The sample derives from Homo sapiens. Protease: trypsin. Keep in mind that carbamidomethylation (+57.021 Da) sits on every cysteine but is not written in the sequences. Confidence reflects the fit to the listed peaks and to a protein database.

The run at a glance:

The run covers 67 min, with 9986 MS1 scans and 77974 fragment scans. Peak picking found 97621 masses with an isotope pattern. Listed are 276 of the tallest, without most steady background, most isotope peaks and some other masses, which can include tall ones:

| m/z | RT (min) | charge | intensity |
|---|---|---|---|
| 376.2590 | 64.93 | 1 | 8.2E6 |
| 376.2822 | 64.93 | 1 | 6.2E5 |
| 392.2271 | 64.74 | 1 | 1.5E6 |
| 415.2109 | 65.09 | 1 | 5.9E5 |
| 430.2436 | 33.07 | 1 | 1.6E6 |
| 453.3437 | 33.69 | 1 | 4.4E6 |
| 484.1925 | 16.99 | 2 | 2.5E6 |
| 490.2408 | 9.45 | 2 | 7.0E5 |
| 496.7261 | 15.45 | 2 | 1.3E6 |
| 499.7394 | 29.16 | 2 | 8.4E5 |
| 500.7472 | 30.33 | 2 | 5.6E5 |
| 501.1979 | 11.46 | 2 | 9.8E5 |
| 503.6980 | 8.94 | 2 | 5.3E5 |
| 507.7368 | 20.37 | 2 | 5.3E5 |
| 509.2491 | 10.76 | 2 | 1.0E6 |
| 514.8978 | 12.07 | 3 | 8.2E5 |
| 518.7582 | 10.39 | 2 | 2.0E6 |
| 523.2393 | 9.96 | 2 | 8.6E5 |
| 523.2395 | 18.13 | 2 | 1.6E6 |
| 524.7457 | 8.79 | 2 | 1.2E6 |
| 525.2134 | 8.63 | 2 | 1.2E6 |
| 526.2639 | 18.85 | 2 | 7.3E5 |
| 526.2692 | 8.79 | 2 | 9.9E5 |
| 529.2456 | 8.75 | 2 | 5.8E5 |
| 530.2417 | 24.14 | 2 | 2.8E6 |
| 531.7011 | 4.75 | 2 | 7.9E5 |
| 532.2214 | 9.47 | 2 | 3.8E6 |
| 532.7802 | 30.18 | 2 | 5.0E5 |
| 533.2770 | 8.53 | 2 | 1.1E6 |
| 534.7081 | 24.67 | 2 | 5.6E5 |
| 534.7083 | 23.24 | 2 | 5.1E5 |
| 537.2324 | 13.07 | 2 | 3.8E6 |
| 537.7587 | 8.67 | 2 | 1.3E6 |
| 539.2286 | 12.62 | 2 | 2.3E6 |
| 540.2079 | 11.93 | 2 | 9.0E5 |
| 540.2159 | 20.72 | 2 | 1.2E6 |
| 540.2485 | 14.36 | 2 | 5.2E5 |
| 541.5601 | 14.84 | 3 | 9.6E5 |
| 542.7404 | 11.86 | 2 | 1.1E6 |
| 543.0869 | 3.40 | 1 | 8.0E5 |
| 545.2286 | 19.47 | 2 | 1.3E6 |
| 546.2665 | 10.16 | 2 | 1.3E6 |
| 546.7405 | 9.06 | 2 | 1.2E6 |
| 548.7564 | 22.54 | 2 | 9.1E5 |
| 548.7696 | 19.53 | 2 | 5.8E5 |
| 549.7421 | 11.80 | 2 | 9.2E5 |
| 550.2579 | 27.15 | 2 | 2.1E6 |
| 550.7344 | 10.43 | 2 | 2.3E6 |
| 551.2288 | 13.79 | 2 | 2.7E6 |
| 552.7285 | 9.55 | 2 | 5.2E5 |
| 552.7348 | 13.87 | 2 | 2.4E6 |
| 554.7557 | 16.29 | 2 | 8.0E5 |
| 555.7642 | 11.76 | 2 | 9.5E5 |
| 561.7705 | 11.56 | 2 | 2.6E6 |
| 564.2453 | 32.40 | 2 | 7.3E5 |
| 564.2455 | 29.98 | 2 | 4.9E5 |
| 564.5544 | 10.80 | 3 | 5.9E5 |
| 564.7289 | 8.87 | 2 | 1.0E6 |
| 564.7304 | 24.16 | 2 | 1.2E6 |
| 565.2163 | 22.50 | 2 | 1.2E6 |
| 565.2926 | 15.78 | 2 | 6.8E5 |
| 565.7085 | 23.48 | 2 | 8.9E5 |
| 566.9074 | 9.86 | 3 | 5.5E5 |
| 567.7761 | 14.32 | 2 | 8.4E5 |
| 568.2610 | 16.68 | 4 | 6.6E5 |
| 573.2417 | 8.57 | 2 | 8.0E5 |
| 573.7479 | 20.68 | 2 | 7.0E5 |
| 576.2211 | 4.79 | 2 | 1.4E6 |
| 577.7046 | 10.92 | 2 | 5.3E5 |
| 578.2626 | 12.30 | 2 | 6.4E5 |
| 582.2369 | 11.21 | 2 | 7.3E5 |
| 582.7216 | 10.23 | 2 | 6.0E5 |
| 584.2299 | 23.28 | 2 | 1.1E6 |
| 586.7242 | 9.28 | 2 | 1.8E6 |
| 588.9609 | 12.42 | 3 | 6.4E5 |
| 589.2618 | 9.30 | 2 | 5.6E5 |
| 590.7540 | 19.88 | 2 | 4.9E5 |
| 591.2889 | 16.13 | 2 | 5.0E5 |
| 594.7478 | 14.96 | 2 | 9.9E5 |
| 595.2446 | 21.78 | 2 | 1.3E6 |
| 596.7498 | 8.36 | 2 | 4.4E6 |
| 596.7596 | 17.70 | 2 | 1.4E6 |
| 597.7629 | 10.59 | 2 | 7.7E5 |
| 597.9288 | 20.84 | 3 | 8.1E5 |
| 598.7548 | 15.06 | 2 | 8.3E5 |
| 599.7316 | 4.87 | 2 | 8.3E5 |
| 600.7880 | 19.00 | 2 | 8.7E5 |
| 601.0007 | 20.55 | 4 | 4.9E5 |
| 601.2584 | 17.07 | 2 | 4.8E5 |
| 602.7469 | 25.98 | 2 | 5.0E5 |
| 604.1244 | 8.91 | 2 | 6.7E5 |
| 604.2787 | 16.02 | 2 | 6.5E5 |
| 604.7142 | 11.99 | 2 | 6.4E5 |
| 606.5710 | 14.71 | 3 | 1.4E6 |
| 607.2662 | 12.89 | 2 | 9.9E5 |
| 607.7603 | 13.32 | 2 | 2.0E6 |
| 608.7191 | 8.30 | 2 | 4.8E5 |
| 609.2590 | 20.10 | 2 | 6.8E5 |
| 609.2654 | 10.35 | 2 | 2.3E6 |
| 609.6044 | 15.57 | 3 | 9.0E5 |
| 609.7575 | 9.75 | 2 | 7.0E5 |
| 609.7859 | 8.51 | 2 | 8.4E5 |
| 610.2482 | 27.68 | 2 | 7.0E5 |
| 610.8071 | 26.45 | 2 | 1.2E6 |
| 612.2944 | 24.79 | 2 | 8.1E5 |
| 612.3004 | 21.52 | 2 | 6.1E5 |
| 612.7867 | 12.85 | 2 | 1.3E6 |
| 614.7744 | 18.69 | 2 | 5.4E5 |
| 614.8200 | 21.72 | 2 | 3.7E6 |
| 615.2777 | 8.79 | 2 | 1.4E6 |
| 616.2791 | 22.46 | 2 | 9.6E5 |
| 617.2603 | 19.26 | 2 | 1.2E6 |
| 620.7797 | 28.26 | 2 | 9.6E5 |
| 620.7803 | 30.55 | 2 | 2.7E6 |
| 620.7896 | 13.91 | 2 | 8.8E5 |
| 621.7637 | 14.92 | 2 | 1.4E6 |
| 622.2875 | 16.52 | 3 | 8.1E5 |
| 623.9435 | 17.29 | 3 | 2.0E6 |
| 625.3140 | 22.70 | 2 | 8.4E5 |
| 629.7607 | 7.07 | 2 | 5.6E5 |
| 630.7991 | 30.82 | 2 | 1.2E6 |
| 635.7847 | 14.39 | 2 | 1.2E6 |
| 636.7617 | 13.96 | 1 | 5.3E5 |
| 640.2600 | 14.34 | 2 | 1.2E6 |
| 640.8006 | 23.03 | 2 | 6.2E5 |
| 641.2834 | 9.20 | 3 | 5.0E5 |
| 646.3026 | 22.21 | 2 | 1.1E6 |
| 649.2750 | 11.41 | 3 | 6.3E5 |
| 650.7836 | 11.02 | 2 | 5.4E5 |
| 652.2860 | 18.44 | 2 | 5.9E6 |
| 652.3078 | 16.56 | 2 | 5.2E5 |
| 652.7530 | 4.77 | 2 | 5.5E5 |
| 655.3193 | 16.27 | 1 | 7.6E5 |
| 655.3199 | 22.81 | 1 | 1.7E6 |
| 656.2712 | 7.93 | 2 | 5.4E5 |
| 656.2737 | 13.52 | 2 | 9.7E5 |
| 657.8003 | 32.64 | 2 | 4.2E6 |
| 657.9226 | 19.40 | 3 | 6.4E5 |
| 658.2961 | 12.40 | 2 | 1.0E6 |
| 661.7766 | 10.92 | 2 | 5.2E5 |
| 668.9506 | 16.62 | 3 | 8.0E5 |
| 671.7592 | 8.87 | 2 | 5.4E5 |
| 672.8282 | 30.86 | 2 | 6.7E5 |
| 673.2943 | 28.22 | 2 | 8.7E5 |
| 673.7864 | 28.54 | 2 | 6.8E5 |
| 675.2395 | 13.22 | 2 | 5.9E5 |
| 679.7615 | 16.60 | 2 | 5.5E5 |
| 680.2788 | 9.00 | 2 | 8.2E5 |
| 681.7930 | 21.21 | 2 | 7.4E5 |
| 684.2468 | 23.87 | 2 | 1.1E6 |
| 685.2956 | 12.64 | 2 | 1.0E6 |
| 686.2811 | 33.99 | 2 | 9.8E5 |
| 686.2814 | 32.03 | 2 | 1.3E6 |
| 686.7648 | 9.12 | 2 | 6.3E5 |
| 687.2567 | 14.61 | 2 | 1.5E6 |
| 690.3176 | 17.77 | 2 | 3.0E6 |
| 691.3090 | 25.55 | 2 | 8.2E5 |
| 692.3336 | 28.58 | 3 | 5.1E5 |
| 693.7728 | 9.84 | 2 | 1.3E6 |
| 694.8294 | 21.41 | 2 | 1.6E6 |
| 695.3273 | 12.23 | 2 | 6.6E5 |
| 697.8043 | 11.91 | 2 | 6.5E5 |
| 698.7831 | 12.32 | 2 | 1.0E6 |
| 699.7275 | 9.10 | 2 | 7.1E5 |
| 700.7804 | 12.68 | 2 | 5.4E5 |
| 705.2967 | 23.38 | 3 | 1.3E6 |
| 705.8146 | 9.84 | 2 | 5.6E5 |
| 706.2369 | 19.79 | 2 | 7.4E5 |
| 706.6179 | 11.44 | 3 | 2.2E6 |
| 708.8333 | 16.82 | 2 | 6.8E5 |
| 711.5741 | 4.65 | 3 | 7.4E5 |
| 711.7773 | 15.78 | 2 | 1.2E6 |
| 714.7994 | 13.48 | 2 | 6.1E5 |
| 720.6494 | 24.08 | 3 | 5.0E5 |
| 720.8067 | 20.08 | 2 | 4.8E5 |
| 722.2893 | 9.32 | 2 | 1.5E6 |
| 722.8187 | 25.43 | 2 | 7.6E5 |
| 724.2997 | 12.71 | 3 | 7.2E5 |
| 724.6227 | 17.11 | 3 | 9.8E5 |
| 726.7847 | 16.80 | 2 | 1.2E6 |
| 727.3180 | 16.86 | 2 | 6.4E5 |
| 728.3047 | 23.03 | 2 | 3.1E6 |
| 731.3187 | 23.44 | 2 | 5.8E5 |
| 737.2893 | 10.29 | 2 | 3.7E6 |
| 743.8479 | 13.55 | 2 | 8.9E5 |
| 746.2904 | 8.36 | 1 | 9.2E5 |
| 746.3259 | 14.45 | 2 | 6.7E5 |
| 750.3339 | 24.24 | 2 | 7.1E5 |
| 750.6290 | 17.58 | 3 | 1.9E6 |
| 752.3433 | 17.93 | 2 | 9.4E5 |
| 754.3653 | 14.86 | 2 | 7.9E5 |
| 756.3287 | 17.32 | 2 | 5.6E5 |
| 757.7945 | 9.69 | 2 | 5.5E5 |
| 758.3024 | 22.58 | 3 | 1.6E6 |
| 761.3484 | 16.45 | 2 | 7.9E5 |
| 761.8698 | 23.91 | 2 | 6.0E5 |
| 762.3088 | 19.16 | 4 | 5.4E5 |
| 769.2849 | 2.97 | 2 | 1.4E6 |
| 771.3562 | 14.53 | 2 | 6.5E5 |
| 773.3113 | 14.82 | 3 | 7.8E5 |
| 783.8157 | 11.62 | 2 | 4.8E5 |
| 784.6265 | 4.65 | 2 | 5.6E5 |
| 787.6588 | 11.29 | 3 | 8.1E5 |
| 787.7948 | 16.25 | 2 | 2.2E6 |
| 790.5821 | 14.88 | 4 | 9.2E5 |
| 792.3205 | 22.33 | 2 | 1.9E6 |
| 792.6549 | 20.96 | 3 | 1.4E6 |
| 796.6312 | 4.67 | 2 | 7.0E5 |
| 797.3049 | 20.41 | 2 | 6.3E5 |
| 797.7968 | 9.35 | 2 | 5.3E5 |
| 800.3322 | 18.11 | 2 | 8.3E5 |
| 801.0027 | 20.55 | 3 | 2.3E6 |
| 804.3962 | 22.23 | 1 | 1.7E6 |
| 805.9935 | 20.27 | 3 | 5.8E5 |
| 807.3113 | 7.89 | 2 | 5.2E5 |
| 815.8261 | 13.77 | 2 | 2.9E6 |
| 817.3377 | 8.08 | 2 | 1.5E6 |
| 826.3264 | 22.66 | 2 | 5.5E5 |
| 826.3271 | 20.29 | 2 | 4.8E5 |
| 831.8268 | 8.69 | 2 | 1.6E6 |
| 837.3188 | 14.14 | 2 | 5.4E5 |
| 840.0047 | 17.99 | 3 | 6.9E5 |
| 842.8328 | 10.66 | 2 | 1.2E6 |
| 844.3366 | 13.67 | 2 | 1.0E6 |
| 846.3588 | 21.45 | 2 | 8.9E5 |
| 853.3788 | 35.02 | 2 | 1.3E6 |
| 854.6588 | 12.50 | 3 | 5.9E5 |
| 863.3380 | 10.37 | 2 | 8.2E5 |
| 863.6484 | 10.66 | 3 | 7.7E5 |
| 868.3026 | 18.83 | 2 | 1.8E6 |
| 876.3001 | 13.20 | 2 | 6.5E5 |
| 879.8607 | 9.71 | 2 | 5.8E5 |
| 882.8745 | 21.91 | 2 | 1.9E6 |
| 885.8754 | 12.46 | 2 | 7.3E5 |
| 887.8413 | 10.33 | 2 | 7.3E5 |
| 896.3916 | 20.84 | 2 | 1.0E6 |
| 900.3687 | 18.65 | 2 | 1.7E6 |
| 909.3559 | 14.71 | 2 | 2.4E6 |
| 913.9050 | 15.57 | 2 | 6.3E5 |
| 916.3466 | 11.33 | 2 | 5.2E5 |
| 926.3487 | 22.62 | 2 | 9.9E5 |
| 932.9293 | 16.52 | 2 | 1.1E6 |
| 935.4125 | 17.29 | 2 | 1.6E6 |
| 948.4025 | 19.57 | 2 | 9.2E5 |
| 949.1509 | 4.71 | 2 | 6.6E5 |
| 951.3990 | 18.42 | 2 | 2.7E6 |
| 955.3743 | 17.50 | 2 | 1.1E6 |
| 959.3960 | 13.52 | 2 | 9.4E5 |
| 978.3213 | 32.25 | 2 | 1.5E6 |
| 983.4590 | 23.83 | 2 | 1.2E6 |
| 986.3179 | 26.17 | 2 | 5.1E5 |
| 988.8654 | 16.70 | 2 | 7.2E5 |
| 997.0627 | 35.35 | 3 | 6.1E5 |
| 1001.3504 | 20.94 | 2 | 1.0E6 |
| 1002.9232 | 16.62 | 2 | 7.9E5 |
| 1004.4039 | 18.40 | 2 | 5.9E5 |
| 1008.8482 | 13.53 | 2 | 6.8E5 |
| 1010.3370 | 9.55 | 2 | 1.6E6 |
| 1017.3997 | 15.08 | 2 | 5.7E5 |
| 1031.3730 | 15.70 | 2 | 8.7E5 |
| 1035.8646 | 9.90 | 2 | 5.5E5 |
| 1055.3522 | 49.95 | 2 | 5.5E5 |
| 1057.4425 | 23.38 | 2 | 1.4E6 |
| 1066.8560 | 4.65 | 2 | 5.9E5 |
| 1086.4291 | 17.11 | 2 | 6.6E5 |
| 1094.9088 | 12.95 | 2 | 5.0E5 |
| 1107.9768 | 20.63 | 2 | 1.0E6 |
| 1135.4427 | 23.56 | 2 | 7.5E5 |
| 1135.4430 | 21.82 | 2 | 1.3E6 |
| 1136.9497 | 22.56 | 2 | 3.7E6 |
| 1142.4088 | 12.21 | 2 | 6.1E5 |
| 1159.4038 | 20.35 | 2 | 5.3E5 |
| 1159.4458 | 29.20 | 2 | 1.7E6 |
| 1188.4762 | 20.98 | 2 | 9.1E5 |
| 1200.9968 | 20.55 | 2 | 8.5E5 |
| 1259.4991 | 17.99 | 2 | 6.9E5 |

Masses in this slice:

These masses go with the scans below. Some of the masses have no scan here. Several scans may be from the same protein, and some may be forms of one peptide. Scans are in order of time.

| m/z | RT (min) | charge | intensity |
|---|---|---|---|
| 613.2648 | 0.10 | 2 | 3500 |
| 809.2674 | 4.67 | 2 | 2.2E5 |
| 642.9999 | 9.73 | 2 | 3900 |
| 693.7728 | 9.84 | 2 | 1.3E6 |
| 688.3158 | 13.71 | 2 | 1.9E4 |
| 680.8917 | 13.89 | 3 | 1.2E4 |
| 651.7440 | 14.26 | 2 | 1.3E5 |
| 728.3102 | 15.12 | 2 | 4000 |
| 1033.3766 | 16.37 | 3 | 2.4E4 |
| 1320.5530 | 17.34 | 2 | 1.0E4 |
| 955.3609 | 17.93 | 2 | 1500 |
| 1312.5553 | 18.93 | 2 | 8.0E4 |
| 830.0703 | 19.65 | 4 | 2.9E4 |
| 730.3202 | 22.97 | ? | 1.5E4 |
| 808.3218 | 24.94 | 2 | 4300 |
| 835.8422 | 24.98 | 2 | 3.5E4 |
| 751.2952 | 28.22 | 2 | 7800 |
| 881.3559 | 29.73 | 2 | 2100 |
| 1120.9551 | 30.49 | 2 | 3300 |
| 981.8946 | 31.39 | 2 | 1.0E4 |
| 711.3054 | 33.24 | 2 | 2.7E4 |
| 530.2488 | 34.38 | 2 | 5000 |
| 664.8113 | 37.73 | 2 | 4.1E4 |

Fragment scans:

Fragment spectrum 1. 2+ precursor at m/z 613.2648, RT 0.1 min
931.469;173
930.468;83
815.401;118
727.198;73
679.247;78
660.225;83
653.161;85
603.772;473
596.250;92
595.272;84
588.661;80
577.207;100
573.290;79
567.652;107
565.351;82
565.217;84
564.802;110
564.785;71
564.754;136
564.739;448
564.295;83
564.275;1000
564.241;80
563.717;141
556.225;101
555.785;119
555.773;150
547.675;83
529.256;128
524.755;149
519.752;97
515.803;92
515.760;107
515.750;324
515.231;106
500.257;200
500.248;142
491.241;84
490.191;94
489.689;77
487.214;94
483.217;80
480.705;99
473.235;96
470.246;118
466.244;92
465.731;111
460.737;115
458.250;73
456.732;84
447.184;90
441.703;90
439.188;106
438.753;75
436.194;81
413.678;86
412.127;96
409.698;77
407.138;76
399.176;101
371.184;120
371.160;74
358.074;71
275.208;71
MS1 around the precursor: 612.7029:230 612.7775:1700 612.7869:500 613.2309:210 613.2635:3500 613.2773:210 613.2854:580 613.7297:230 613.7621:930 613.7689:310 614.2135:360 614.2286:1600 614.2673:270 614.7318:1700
Peak labels: 930.468 y8; 465.731 y8^2+; 815.401 y7-H2O; 456.732 y8-H2O^2+; 500.248 y9-H3PO4^2+; 564.275 precursor-H3PO4^2+
Best candidate: AGS[Phospho]PGTDQERK (possible, 50%); else AGSPGT[Phospho]DQERK (unlikely, 10%); else something else (possible, 40%)
Localization is not certain.
Source protein: Lebercilin (LCA5, Q86VQ0), if the peptide is right

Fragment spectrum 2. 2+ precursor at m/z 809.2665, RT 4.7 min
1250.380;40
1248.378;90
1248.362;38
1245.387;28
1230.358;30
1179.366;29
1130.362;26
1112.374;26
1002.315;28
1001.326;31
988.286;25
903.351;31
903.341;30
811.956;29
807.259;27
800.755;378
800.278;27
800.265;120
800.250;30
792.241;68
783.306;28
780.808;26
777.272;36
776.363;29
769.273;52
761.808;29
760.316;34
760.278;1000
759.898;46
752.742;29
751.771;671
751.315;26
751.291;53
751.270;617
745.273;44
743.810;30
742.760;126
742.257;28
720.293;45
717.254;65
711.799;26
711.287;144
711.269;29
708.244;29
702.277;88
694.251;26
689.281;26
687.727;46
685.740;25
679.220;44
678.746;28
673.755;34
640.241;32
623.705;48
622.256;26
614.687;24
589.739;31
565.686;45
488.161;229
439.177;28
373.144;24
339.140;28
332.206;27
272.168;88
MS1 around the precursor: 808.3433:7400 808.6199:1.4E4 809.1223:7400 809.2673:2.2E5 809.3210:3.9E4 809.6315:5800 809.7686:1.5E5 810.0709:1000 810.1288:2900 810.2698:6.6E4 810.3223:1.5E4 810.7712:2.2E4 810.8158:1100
Peak labels: 272.168 y2; 439.177 y3; 640.241 y5; 807.259 y6; 1001.326 y8; 1130.362 y9; 565.686 y9^2+; 1245.387 y10; 687.727 y11^2+; 488.161 b4; 1179.366 b10; 903.351 y8-H3PO4; 1112.374 y9-H2O; 614.687 y10-NH3^2+; 679.220 y11-NH3^2+; 1248.378 b11-H3PO4; 760.278 precursor-H3PO4^2+; 800.265 precursor-H2O^2+; 800.755 precursor-NH3^2+
Best candidate: NEEDEGHS[Phospho]NSS[Phospho]PR (probable, 90%)
Source protein: Heterogeneous nuclear ribonucleoprotein D0 (HNRNPD, Q14103)

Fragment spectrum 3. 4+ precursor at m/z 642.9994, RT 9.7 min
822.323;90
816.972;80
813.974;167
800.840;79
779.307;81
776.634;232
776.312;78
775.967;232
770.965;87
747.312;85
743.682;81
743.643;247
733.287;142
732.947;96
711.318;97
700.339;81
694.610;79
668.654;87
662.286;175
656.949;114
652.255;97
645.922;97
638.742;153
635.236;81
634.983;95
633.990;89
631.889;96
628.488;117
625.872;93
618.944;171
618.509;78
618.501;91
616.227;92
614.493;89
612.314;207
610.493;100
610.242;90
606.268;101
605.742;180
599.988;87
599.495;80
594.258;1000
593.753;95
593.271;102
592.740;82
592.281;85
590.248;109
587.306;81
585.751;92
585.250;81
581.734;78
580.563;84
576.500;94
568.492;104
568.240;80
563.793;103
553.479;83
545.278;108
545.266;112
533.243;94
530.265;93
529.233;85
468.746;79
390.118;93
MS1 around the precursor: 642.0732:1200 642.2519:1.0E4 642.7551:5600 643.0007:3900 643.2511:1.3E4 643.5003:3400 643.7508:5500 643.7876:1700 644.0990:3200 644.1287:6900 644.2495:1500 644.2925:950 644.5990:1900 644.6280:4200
Peak labels: 563.793 y10^2+; 612.314 y11^2+; 694.610 y18^3+; 732.947 y19^3+; 775.967 y20^3+; 618.501 precursor-H3PO4^4+; 638.742 precursor-NH3^4+; 733.287 y19^3+ 13C
Best candidate: NEEDEGHS[Phospho]NSS[Phospho]PRHSEAATAQR (unlikely, 25%); else NEEDEGHSNS[Phospho]S[Phospho]PRHSEAATAQR (unlikely, 25%); else something else (possible, 50%)
Localization is not certain.
Source protein: Heterogeneous nuclear ribonucleoprotein D0 (HNRNPD, Q14103), if the peptide is right

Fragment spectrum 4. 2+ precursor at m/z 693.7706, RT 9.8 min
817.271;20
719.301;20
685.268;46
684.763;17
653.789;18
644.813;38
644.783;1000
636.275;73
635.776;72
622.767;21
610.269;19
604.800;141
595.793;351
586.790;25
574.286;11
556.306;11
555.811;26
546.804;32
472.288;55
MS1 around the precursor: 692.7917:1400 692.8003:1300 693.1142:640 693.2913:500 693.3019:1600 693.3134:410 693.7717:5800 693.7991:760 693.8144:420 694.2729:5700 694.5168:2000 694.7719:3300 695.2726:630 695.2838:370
Peak labels: 685.268 y5; 644.783 precursor-H3PO4^2+; 684.763 precursor-H2O^2+
Best candidate: VIMDY[Phospho]ES[Phospho]LEK (possible, 60%); else something else (possible, 40%)
Source protein: Purine nucleoside phosphorylase (PNP, P00491), if the peptide is right

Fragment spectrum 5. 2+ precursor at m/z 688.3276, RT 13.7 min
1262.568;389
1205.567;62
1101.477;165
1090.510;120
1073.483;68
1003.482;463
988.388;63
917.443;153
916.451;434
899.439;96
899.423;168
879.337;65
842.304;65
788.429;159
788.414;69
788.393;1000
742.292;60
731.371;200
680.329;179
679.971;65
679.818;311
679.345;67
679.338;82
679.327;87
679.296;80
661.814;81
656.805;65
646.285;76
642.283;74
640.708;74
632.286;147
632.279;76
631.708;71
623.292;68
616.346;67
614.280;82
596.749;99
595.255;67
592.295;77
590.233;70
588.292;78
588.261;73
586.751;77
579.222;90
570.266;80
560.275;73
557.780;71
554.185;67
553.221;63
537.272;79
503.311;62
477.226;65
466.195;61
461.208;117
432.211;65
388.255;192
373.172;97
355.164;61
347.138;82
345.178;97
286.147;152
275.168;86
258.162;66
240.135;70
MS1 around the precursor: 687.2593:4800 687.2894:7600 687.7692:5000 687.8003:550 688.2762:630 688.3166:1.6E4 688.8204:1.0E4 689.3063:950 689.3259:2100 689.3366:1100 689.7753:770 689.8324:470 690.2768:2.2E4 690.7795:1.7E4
Peak labels: 275.168 y2; 388.255 y3; 616.346 y5; 731.371 y6; 788.393 y7; 916.451 y8; 1003.482 y9; 1090.510 y10; 1262.568 y12; 373.172 b4; 588.261 b6; 988.388 b10; 1101.477 b11; 899.423 y8-NH3; 1073.483 y10-NH3; 355.164 b4-H2O; 742.292 b8-H2O; 345.178 a4; 679.327 precursor-H2O^2+; 679.818 precursor-NH3^2+
Best candidate: IGDSSQGDNNLQK (confident, 99%)
Source protein: Ubiquitin-protein ligase E3A (UBE3A, Q05086)

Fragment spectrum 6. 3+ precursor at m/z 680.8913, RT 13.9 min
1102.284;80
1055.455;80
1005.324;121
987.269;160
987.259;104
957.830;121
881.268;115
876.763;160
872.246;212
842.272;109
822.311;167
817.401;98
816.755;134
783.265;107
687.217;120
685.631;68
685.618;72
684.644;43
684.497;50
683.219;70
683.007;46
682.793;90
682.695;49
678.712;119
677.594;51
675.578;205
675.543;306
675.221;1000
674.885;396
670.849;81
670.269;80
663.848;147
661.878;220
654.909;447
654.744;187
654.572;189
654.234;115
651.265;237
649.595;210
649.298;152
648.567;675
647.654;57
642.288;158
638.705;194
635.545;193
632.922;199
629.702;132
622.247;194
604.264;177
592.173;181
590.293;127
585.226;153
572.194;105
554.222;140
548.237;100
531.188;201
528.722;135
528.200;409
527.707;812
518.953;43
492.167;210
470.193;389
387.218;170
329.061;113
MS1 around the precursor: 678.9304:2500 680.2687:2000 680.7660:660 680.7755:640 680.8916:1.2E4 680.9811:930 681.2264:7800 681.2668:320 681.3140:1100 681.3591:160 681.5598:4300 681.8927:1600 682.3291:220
Peak labels: 783.265 y5; 470.193 y6^2+; 527.707 y7^2+; 585.226 y8^2+; 572.194 b4; 872.246 b6; 987.269 b7; 1102.284 b8; 629.702 b9^2+; 687.217 b10^2+; 678.712 b10-NH3^2+; 881.268 b12-H2O^2+; 674.885 precursor-H2O^3+; 675.221 precursor-NH3^3+
Best candidate: GY[Phospho]DRGY[Phospho]DDRDY[Phospho]YSR (unlikely, 35%); else GY[Phospho]DRGY[Phospho]DDRDYY[Phospho]SR (unlikely, 30%); else something else (unlikely, 35%)
Localization is not certain.
Source protein: Transformer-2 protein homolog beta (TRA2B, P62995), if the peptide is right

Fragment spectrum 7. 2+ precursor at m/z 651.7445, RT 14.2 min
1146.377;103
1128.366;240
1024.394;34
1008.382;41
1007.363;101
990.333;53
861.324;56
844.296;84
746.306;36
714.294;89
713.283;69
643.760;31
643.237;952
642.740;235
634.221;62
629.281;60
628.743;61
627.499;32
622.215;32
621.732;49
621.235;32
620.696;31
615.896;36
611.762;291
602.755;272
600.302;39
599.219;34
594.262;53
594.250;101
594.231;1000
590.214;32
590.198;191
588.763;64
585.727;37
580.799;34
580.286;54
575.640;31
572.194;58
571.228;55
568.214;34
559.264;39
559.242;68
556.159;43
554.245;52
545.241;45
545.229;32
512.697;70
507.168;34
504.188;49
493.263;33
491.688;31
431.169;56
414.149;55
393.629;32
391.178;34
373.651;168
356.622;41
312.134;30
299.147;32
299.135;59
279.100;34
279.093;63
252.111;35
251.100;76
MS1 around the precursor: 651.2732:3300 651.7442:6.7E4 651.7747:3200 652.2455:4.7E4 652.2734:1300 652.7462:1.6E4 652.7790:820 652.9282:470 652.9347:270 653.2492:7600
Peak labels: 590.198 y4; 746.306 y5; 373.651 y5^2+; 861.324 y6; 431.169 y6^2+; 1024.394 y7; 512.697 y7^2+; 594.231 y8^2+; 279.100 b2; 713.283 b5; 507.168 b7^2+; 1128.366 b8; 572.194 y4-H2O; 844.296 y6-NH3; 1007.363 y7-NH3; 504.188 y7-NH3^2+; 585.727 y8-NH3^2+; 251.100 a2; 602.755 precursor-H3PO4^2+; 642.740 precursor-H2O^2+; 643.237 precursor-NH3^2+
Best candidate: DYYDRGY[Phospho]DR (confident, 99%)
Source protein: Transformer-2 protein homolog beta (TRA2B, P62995)

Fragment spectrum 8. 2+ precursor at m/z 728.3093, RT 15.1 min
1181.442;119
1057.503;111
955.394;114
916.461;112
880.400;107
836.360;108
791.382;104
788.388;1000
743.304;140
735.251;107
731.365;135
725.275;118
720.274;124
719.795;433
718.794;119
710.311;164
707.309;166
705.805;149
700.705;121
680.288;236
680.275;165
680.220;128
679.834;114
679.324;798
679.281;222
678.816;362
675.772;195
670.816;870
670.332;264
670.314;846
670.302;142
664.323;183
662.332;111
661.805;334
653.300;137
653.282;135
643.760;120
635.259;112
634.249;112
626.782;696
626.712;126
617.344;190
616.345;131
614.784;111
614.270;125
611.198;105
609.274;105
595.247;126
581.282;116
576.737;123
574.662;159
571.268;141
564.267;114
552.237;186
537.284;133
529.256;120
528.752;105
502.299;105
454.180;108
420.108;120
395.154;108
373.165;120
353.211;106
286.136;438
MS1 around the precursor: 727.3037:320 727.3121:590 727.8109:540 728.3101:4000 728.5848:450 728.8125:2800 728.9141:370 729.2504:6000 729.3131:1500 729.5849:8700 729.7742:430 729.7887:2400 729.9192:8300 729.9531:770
Compared with scan 5, the neutral mass is about 79.96 Da heavier. Recurring here: that scan's b4, y5, y6, y7 and y8. Shifted by that mass: that scan's b11 to 1181.442.
Peak labels: 502.299 y4; 616.345 y5; 731.365 y6; 788.388 y7; 916.461 y8; 286.136 b3; 373.165 b4; 1181.442 b11; 576.737 y10-H2O^2+; 634.249 y11-H2O^2+; 679.324 precursor-H3PO4^2+; 719.795 precursor-NH3^2+
Best candidate: IGDSS[Phospho]QGDNNLQK (likely, 70%); else IGDS[Phospho]SQGDNNLQK (unlikely, 25%)
Localization is not certain.
Source protein: Ubiquitin-protein ligase E3A (UBE3A, Q05086)

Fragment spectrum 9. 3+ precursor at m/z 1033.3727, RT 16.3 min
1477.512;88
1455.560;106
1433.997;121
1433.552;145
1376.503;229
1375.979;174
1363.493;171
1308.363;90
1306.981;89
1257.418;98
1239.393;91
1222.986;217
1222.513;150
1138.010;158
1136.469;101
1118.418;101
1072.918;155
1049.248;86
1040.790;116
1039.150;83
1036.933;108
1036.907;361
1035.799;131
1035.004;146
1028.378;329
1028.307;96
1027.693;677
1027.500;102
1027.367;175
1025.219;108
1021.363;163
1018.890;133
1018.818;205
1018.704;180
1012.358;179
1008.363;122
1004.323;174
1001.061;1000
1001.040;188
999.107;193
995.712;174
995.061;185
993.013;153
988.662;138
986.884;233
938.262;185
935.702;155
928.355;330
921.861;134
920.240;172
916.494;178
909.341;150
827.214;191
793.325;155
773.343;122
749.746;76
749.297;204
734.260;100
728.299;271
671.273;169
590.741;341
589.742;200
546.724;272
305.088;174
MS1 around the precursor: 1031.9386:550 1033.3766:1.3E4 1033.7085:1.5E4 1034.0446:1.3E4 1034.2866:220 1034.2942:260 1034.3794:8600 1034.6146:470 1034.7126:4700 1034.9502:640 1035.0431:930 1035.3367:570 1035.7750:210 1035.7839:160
Peak labels: 773.343 y7; 589.742 y11^2+; 671.273 y12^2+; 728.299 y14^2+; 921.861 y17^2+; 1036.907 y19^2+; 1136.469 y21^2+; 827.214 b8; 1028.378 y19-NH3^2+; 938.262 b9-NH3; 1239.393 b12-NH3; 1027.367 precursor-H2O^3+; 1027.693 precursor-NH3^3+
Best candidate: DSGNNS[Phospho]GDQATEEEEGGYSCGTAESHDSK (possible, 60%); else DS[Phospho]GNNSGDQATEEEEGGYSCGTAESHDSK (unlikely, 30%)
Localization is not certain.
Source protein: Trimethylguanosine synthase (TGS1, Q96RS0)

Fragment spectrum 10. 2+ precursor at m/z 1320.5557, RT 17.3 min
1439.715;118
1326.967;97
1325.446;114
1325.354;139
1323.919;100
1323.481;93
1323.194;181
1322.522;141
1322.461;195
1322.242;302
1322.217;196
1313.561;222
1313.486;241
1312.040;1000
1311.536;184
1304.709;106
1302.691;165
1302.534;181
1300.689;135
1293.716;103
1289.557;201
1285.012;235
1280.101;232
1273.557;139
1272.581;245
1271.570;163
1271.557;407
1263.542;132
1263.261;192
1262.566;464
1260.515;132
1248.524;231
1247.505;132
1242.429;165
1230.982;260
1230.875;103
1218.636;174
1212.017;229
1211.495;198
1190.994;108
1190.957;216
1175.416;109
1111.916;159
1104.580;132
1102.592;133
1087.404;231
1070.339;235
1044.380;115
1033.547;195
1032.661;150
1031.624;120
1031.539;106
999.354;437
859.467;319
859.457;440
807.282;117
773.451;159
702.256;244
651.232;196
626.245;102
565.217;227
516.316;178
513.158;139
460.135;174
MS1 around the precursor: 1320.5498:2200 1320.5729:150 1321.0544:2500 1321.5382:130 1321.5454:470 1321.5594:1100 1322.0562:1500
Peak labels: 516.316 y4; 859.467 y7; 1031.539 y9; 1102.592 y10; 1300.689 y12; 651.232 b6; 999.354 b10; 807.282 b8-H2O; 1271.570 precursor-H3PO4^2+; 1311.536 precursor-H2O^2+; 1312.040 precursor-NH3^2+
Best candidate: M[Oxidation]AEESSSSSSSSS[Phospho]PTAATSQQQQLK (possible, 40%); else M[Oxidation]AEESSSSSSSS[Phospho]SPTAATSQQQQLK (unlikely, 15%); else M[Oxidation]AEESSSSSSS[Phospho]SSPTAATSQQQQLK (unlikely, 10%); else M[Oxidation]AEESSSSSS[Phospho]SSSPTAATSQQQQLK (unlikely, 5%); else something else (unlikely, 30%)
Localization is not certain.
Source protein: Cullin-4B (CUL4B, Q13620), if the peptide is right

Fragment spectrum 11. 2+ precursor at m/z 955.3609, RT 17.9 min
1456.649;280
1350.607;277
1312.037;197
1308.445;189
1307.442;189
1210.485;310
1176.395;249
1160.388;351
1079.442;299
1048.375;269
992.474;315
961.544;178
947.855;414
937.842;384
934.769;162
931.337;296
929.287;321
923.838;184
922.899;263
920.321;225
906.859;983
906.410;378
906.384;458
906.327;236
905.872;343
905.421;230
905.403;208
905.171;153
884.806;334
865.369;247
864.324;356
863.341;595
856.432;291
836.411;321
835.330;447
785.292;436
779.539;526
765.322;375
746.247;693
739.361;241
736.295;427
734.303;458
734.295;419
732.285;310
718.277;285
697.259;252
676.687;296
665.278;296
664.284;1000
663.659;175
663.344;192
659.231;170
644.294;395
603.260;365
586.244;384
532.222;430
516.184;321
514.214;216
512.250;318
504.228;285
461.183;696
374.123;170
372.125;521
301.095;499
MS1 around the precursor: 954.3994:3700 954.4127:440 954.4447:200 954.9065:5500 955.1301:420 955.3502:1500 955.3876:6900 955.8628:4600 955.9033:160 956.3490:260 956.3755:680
Peak labels: 516.184 y4; 1176.395 y10; 1307.442 y11; 461.183 b5; 532.222 b6; 603.260 b7; 734.295 b8; 863.341 b9; 785.292 y7-H2O; 835.330 y16-H3PO4^2+; 514.214 b6-H2O; 504.228 a6; 1308.445 y11 13C
Best candidate: AACSAAAMEEDSEASSS[Phospho]R (unlikely, 30%); else AACSAAAMEEDSEAS[Phospho]SSR (unlikely, 30%); else AACSAAAMEEDSEASS[Phospho]SR (unlikely, 20%); else AACSAAAMEEDS[Phospho]EASSSR (unlikely, 10%)
Localization is not certain.
Source protein: Ubiquitin-protein ligase E3A (UBE3A, Q05086)

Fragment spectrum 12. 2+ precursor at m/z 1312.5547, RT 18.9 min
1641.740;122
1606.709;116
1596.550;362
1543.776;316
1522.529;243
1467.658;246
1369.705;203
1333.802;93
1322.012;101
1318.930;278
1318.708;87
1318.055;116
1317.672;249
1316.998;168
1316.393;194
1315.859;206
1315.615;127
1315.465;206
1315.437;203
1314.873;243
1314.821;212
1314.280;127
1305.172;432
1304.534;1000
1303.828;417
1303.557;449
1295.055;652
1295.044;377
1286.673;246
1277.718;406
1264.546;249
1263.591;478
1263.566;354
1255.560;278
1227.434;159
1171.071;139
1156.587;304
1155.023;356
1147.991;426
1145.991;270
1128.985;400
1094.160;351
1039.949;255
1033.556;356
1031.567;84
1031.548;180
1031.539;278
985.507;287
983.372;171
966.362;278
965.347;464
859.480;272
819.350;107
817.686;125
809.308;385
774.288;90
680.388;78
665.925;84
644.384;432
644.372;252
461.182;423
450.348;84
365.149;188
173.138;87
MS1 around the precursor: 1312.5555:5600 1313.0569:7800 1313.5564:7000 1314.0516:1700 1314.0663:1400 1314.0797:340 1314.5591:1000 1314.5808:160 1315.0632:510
Peak labels: 644.372 y5; 859.480 y7; 1031.548 y9; 1467.658 y13; 1641.740 y15; 809.308 b8; 983.372 b10; 1522.529 b15; 1369.705 y13-H3PO4; 1543.776 y15-H3PO4; 965.347 b10-H2O; 1263.566 precursor-H3PO4^2+; 1303.557 precursor-H2O^2+
Best candidate: MAEESSSSSSSSS[Phospho]PTAATSQQQQLK (unlikely, 30%); else MAEESSSSSSSSSPTAATS[Phospho]QQQQLK (unlikely, 30%); else MAEESSSSSSSSSPT[Phospho]AATSQQQQLK (unlikely, 20%); else MAEESSSSSSSSSPTAAT[Phospho]SQQQQLK (unlikely, 10%); else something else (unlikely, 10%)
Localization is not certain.
Source protein: Cullin-4B (CUL4B, Q13620)

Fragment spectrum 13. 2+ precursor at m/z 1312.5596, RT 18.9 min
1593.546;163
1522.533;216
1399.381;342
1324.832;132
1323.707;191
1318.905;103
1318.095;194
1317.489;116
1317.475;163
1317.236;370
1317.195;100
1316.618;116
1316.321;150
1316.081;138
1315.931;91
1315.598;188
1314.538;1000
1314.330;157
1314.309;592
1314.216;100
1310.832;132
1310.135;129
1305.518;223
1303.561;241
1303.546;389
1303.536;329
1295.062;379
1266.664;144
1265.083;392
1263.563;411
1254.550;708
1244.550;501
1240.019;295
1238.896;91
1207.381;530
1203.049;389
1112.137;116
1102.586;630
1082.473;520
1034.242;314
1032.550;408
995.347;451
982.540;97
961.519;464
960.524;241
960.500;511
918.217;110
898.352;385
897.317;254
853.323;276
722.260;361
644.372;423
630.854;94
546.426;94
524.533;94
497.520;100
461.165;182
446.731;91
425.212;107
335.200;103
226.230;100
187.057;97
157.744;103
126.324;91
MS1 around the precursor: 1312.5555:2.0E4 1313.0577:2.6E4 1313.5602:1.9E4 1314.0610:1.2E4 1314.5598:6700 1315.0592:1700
Peak labels: 644.372 y5; 960.500 y8; 1102.586 y10; 1082.473 y21^2+; 461.165 b4; 722.260 b7; 1522.533 b15; 1593.546 b16; 1263.563 precursor-H3PO4^2+; 1303.546 precursor-H2O^2+
Best candidate: MAEESSSSSSSSS[Phospho]PTAATSQQQQLK (possible, 45%); else MAEESSSSSSSS[Phospho]SPTAATSQQQQLK (unlikely, 15%); else MAEESSSSSSS[Phospho]SSPTAATSQQQQLK (unlikely, 5%); else MAEESSSSS[Phospho]SSSSPTAATSQQQQLK (unlikely, 5%); else something else (unlikely, 30%)
Localization is not certain.
Source protein: Cullin-4B (CUL4B, Q13620), if the peptide is right

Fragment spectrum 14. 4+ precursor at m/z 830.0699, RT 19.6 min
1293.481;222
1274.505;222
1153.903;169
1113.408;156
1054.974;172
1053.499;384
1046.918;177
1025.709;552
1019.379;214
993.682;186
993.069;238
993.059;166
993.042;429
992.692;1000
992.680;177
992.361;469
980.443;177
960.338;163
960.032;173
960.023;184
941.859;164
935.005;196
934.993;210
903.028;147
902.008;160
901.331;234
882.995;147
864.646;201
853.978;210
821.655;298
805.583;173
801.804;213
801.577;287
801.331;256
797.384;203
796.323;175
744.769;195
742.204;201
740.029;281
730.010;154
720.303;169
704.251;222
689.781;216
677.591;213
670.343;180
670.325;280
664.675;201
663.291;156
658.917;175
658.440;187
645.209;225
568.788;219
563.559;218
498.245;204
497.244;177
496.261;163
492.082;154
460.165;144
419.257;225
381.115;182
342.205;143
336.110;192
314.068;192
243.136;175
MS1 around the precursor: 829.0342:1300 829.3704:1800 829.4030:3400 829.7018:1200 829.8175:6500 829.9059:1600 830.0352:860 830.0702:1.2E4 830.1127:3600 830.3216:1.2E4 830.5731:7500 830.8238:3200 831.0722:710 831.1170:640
Peak labels: no ion series assigned
Best candidate: no peptide assigned

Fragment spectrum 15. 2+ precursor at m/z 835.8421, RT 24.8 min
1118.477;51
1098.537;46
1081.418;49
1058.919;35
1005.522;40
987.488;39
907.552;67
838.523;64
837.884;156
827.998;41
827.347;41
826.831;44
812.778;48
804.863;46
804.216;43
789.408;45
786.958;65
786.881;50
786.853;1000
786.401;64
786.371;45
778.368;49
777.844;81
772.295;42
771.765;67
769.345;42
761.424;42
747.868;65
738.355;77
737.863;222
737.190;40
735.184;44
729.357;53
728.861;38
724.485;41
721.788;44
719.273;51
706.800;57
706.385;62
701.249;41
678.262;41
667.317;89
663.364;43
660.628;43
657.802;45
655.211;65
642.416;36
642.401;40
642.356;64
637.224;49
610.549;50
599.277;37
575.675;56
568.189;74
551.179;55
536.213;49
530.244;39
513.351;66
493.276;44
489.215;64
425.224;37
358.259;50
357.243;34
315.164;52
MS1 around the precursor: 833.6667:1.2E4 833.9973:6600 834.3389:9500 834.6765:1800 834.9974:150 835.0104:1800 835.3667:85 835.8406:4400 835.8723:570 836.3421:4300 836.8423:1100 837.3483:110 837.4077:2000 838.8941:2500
Peak labels: 513.351 y4; 642.401 y5; 838.523 y7; 1005.522 y8; 907.552 y8-H3PO4; 706.800 y11-H2O^2+; 568.189 b5-H3PO4; 735.184 b6-H3PO4; 786.853 precursor-H3PO4^2+; 826.831 precursor-H2O^2+; 827.347 precursor-NH3^2+
Best candidate: [Gln->pyro-Glu]-QEES[Phospho]ES[Phospho]PVERPLK (probable, 90%)
Source protein: SRSF protein kinase 1 (SRPK1, Q96SB4)

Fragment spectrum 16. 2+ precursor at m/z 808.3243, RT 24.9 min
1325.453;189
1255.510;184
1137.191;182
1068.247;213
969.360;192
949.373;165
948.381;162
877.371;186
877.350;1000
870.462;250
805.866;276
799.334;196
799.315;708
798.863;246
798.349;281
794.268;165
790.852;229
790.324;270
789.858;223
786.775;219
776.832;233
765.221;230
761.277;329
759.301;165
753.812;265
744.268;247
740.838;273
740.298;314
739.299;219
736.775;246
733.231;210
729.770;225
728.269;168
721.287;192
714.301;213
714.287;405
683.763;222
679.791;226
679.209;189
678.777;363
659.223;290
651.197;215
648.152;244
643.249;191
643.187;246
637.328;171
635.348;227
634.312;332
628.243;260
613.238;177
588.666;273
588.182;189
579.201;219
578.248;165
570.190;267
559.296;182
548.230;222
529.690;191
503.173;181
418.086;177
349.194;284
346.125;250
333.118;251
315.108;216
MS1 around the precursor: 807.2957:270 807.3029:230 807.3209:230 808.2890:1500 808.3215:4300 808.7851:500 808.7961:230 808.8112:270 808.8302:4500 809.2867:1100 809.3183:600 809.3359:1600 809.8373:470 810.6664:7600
Peak labels: 634.312 y7; 877.350 y8; 948.381 y9; 548.230 y10^2+; 628.243 y11^2+; 678.777 y12^2+; 714.287 y13^2+; 739.299 b7; 1325.453 b12; 503.173 b5-H2O; 721.287 b7-H2O; 799.315 precursor-H2O^2+
Best candidate: GMATCFAY[Phospho]GQTGSGK (possible, 60%); else GMATCFAYGQTGS[Phospho]GK (unlikely, 30%); else GMATCFAYGQT[Phospho]GSGK (unlikely, 10%)
Localization is not certain.
Source protein: Kinesin-like protein KIF2A (KIF2A, O00139) (or a close relative)

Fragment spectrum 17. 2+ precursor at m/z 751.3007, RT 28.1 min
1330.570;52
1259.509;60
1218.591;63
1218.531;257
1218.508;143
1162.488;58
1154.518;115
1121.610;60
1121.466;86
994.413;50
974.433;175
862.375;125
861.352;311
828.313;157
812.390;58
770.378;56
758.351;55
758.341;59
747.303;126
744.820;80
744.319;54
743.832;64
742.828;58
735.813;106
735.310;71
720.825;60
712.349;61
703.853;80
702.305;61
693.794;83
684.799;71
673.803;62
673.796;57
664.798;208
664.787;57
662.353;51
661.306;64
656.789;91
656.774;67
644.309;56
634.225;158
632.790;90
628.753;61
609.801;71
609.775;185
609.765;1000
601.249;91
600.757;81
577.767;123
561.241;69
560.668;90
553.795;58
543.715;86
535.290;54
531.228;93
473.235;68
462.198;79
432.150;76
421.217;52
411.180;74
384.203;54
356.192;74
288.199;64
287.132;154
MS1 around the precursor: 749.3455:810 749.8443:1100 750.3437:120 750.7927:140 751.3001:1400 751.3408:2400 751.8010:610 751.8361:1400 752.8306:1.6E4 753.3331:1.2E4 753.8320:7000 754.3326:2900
Peak labels: 288.199 y2; 661.306 y5; 828.313 y6; 411.180 b4-H2O; 702.305 precursor-H3PO4^2+
Best candidate: ELGENMS[Phospho]DEELR (probable, 90%)
Source protein: Centrin-3 (CETN3, O15182)

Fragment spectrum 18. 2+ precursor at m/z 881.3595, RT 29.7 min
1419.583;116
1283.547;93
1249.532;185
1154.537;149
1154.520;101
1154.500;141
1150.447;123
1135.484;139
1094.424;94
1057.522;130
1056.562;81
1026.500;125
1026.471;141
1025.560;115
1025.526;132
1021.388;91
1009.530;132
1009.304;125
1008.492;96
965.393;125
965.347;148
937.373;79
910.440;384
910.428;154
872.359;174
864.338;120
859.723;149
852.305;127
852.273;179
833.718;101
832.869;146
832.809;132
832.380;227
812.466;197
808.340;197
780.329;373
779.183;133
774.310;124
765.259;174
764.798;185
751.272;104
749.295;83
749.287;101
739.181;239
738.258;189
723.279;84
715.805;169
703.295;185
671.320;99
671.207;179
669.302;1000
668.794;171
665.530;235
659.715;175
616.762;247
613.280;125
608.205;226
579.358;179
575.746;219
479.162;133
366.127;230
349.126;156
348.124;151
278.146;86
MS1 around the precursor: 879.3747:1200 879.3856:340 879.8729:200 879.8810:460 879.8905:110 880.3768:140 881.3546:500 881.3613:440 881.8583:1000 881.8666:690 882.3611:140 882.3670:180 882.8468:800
Peak labels: 669.302 y6; 910.440 y8; 1154.500 y10; 1283.547 y11; 348.124 b3; 479.162 b4; 608.205 b5; 852.273 b7; 965.347 b8; 1150.447 b10; 780.329 y7-NH3; 812.466 y8-H3PO4; 764.798 y13-NH3^2+; 832.380 precursor-H3PO4^2+; 872.359 precursor-H2O^2+
Best candidate: SEMMEEDLQGAS[Phospho]QVK (confident, 99%)
Source protein: CREB-binding protein (CREBBP, Q92793)

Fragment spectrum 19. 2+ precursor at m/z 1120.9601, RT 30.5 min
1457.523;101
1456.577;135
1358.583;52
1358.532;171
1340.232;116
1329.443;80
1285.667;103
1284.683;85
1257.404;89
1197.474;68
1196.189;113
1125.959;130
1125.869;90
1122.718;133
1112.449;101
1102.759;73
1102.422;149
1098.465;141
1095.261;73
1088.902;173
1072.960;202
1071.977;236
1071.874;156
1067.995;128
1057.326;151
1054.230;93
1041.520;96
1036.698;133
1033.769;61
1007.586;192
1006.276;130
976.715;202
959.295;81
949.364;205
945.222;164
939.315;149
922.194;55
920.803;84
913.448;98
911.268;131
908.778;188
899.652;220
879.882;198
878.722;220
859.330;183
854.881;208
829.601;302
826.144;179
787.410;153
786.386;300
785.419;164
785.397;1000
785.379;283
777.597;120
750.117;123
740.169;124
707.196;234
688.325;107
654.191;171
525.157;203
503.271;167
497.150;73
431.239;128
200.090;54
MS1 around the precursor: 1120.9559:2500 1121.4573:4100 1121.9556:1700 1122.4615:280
Peak labels: 431.239 y4; 688.325 y7; 785.397 y8; 913.448 y9; 1041.520 y11; 525.157 b4; 654.191 b5; 1257.404 b11; 859.330 b8-H3PO4; 1102.422 b10-H3PO4; 1358.532 b13-H3PO4; 1071.977 precursor-H3PO4^2+; 1112.449 precursor-NH3^2+
Best candidate: S[Phospho]GNWESSEGWGAQPEGAGAQR (likely, 75%); else SGNWESS[Phospho]EGWGAQPEGAGAQR (unlikely, 10%); else something else (unlikely, 15%)
Localization is not certain.
Source protein: Sorting nexin-9 (SNX9, Q9Y5X1)

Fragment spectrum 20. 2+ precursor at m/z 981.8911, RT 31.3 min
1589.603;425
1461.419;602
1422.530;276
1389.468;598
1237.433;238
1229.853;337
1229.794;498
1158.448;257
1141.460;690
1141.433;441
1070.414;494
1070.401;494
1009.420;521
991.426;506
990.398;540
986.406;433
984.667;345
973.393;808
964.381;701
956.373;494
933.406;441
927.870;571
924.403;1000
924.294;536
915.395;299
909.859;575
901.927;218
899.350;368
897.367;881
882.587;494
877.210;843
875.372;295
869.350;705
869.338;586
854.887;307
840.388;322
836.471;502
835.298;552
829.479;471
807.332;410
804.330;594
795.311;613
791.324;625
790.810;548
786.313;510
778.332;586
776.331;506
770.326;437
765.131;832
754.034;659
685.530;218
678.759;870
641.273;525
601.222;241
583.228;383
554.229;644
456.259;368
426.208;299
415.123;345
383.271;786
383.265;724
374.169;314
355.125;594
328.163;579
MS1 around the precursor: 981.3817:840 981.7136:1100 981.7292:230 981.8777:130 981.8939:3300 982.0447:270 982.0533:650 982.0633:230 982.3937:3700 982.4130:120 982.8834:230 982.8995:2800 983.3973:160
Peak labels: 554.229 y4; 641.273 y5; 899.350 y7; 956.373 y8; 1070.414 y9; 1141.460 y10; 1589.603 y14; 795.311 y14^2+; 374.169 b3; 456.259 y4-H3PO4; 786.313 y14-H2O^2+; 804.330 b7-H2O; 875.372 b8-H2O; 990.398 b9-NH3; 973.393 precursor-NH3^2+
Best candidate: EPFEDGFANGEEST[Phospho]PTR (possible, 50%); else EPFEDGFANGEES[Phospho]TPTR (unlikely, 20%); else EPFEDGFANGEESTPT[Phospho]R (unlikely, 15%)
Localization is not certain.
Source protein: Solute carrier family 12 member 2 (SLC12A2, P55011)

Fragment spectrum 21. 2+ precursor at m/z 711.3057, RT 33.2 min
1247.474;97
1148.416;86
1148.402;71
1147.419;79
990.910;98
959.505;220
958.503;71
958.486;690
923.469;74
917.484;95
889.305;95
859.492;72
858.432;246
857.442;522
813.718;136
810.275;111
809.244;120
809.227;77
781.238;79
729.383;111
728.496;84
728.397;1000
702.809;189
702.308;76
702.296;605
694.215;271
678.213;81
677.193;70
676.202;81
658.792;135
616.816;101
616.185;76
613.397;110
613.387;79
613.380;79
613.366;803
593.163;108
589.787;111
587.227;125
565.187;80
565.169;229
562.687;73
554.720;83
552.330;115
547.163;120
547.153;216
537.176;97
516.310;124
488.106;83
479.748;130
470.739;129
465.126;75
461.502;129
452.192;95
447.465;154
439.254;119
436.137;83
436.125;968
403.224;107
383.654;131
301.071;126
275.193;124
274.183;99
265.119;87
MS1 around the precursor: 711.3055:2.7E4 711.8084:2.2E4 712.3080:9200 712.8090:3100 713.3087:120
Peak labels: 274.183 y2; 403.224 y3; 516.310 y4; 613.366 y5; 728.397 y6; 857.442 y7; 958.486 y8; 479.748 y8^2+; 589.787 y10^2+; 565.169 b4; 694.215 b5; 809.244 b6; 1148.416 b9; 1247.474 b10; 470.739 y8-H2O^2+; 547.163 b4-H2O; 676.202 b5-H2O; 436.125 a3; 537.176 a4; 781.238 a6; 702.296 precursor-H2O^2+; 265.119 internal YT; 439.254 internal PLEV
Best candidate: Y[Phospho]GYTEDPLEVR (confident, 99%)
Source protein: Zinc finger protein 638 (ZNF638, Q14966)

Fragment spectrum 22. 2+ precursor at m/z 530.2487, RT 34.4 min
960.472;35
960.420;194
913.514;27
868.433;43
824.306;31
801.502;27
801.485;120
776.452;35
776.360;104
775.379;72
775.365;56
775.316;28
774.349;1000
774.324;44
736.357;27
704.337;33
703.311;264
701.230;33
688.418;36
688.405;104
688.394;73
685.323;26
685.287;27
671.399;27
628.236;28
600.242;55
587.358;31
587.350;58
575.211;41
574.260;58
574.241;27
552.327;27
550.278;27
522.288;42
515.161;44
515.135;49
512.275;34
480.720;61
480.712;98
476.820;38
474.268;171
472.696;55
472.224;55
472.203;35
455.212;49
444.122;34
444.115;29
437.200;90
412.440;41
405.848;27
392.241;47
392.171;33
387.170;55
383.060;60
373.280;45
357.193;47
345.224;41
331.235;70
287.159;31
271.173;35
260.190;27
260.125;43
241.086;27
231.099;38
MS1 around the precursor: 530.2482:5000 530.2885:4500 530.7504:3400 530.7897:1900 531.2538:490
Peak labels: 331.235 y3; 574.260 y4; 703.311 y5; 774.349 y6; 960.420 y7; 480.712 y7^2+; 357.193 b3; 685.287 y5-H2O; 472.203 y7-NH3^2+; 387.170 internal WAE; 444.115 internal AEY[Phospho]
Best candidate: VWAEY[Phospho]ALK (confident, 99%)
Source protein: Pre-mRNA-processing-splicing factor 8 (PRPF8, Q6P2Q9)
Probably mixed in: EELTLEGIR [z=2] - 345.224 y3; 474.268 y4; 587.350 y5; 688.405 y6; 801.485 y7

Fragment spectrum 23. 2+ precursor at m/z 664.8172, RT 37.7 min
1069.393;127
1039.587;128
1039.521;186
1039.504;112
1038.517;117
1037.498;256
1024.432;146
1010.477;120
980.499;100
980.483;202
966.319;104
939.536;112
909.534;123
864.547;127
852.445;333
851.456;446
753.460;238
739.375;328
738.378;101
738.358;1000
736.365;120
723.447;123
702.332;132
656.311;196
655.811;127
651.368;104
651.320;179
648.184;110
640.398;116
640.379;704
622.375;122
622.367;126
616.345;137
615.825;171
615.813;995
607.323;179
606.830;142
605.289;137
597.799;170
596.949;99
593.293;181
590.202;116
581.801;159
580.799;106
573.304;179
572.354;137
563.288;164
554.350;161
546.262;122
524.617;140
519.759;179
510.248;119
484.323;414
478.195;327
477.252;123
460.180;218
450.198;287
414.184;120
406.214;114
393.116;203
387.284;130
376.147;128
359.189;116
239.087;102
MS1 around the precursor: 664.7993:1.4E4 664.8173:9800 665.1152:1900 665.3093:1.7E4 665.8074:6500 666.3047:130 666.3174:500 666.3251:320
Peak labels: 484.323 y4; 651.320 y5; 738.358 y6; 980.483 y8; 1037.498 y9; 478.195 b5; 640.379 y6-H3PO4; 753.460 y7-H3PO4; 939.536 y9-H3PO4; 510.248 y9-H2O^2+; 460.180 b5-H2O; 450.198 a5; 615.825 precursor-H3PO4^2+; 655.811 precursor-H2O^2+; 656.311 precursor-NH3^2+
Best candidate: SGFGEISS[Phospho]PVIR (probable, 95%)
Source protein: Nuclear pore complex protein Nup107 (NUP107, P57740)

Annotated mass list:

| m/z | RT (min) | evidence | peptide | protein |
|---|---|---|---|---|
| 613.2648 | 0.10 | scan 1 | AGS[Phospho]PGTDQERK (uncertain) | LCA5, if the peptide is right |
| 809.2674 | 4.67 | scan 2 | NEEDEGHS[Phospho]NSS[Phospho]PR | HNRNPD |
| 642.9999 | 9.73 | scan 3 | NEEDEGHS[Phospho]NSS[Phospho]PRHSEAATAQR (only a guess) | HNRNPD, if the peptide is right |
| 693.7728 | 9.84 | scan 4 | VIMDY[Phospho]ES[Phospho]LEK (uncertain) | PNP, if the peptide is right |
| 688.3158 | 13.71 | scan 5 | IGDSSQGDNNLQK | UBE3A |
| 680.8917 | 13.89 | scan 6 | GY[Phospho]DRGY[Phospho]DDRDY[Phospho]YSR (only a guess) | TRA2B, if the peptide is right |
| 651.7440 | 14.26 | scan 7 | DYYDRGY[Phospho]DR | TRA2B |
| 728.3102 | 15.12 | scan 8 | IGDSS[Phospho]QGDNNLQK (site uncertain) | UBE3A |
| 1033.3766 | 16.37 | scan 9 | DSGNNS[Phospho]GDQATEEEEGGYSCGTAESHDSK (site uncertain) | TGS1 |
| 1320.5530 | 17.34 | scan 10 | M[Oxidation]AEESSSSSSSSS[Phospho]PTAATSQQQQLK (only a guess) | CUL4B, if the peptide is right |
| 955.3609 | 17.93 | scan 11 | AACSAAAMEEDSEASSS[Phospho]R (site uncertain) | UBE3A |
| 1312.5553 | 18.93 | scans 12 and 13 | MAEESSSSSSSSS[Phospho]PTAATSQQQQLK (only a guess) | CUL4B, if the peptide is right |
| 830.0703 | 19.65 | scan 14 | not assigned | - |
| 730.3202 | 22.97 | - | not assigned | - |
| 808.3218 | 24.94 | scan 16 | GMATCFAY[Phospho]GQTGSGK (site uncertain) | KIF2A (or a close relative) |
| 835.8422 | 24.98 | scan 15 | [Gln->pyro-Glu]-QEES[Phospho]ES[Phospho]PVERPLK | SRPK1 |
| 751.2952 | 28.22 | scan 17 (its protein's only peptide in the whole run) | ELGENMS[Phospho]DEELR | CETN3 (rests on one peptide) |
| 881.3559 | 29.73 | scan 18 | SEMMEEDLQGAS[Phospho]QVK | CREBBP |
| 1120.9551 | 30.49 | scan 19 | S[Phospho]GNWESSEGWGAQPEGAGAQR (site uncertain) | SNX9 |
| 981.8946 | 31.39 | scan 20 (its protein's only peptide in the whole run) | EPFEDGFANGEEST[Phospho]PTR (site uncertain) | SLC12A2 (rests on one peptide) |
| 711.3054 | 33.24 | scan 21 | Y[Phospho]GYTEDPLEVR | ZNF638 |
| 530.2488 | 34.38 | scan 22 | VWAEY[Phospho]ALK | PRPF8 |
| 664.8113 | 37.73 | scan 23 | SGFGEISS[Phospho]PVIR | NUP107 |

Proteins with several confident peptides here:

- Scans 5, 8 and 11: 2 peptides of Ubiquitin-protein ligase E3A (UBE3A, Q05086). These scans cover residues 196-226 of its 875 residues.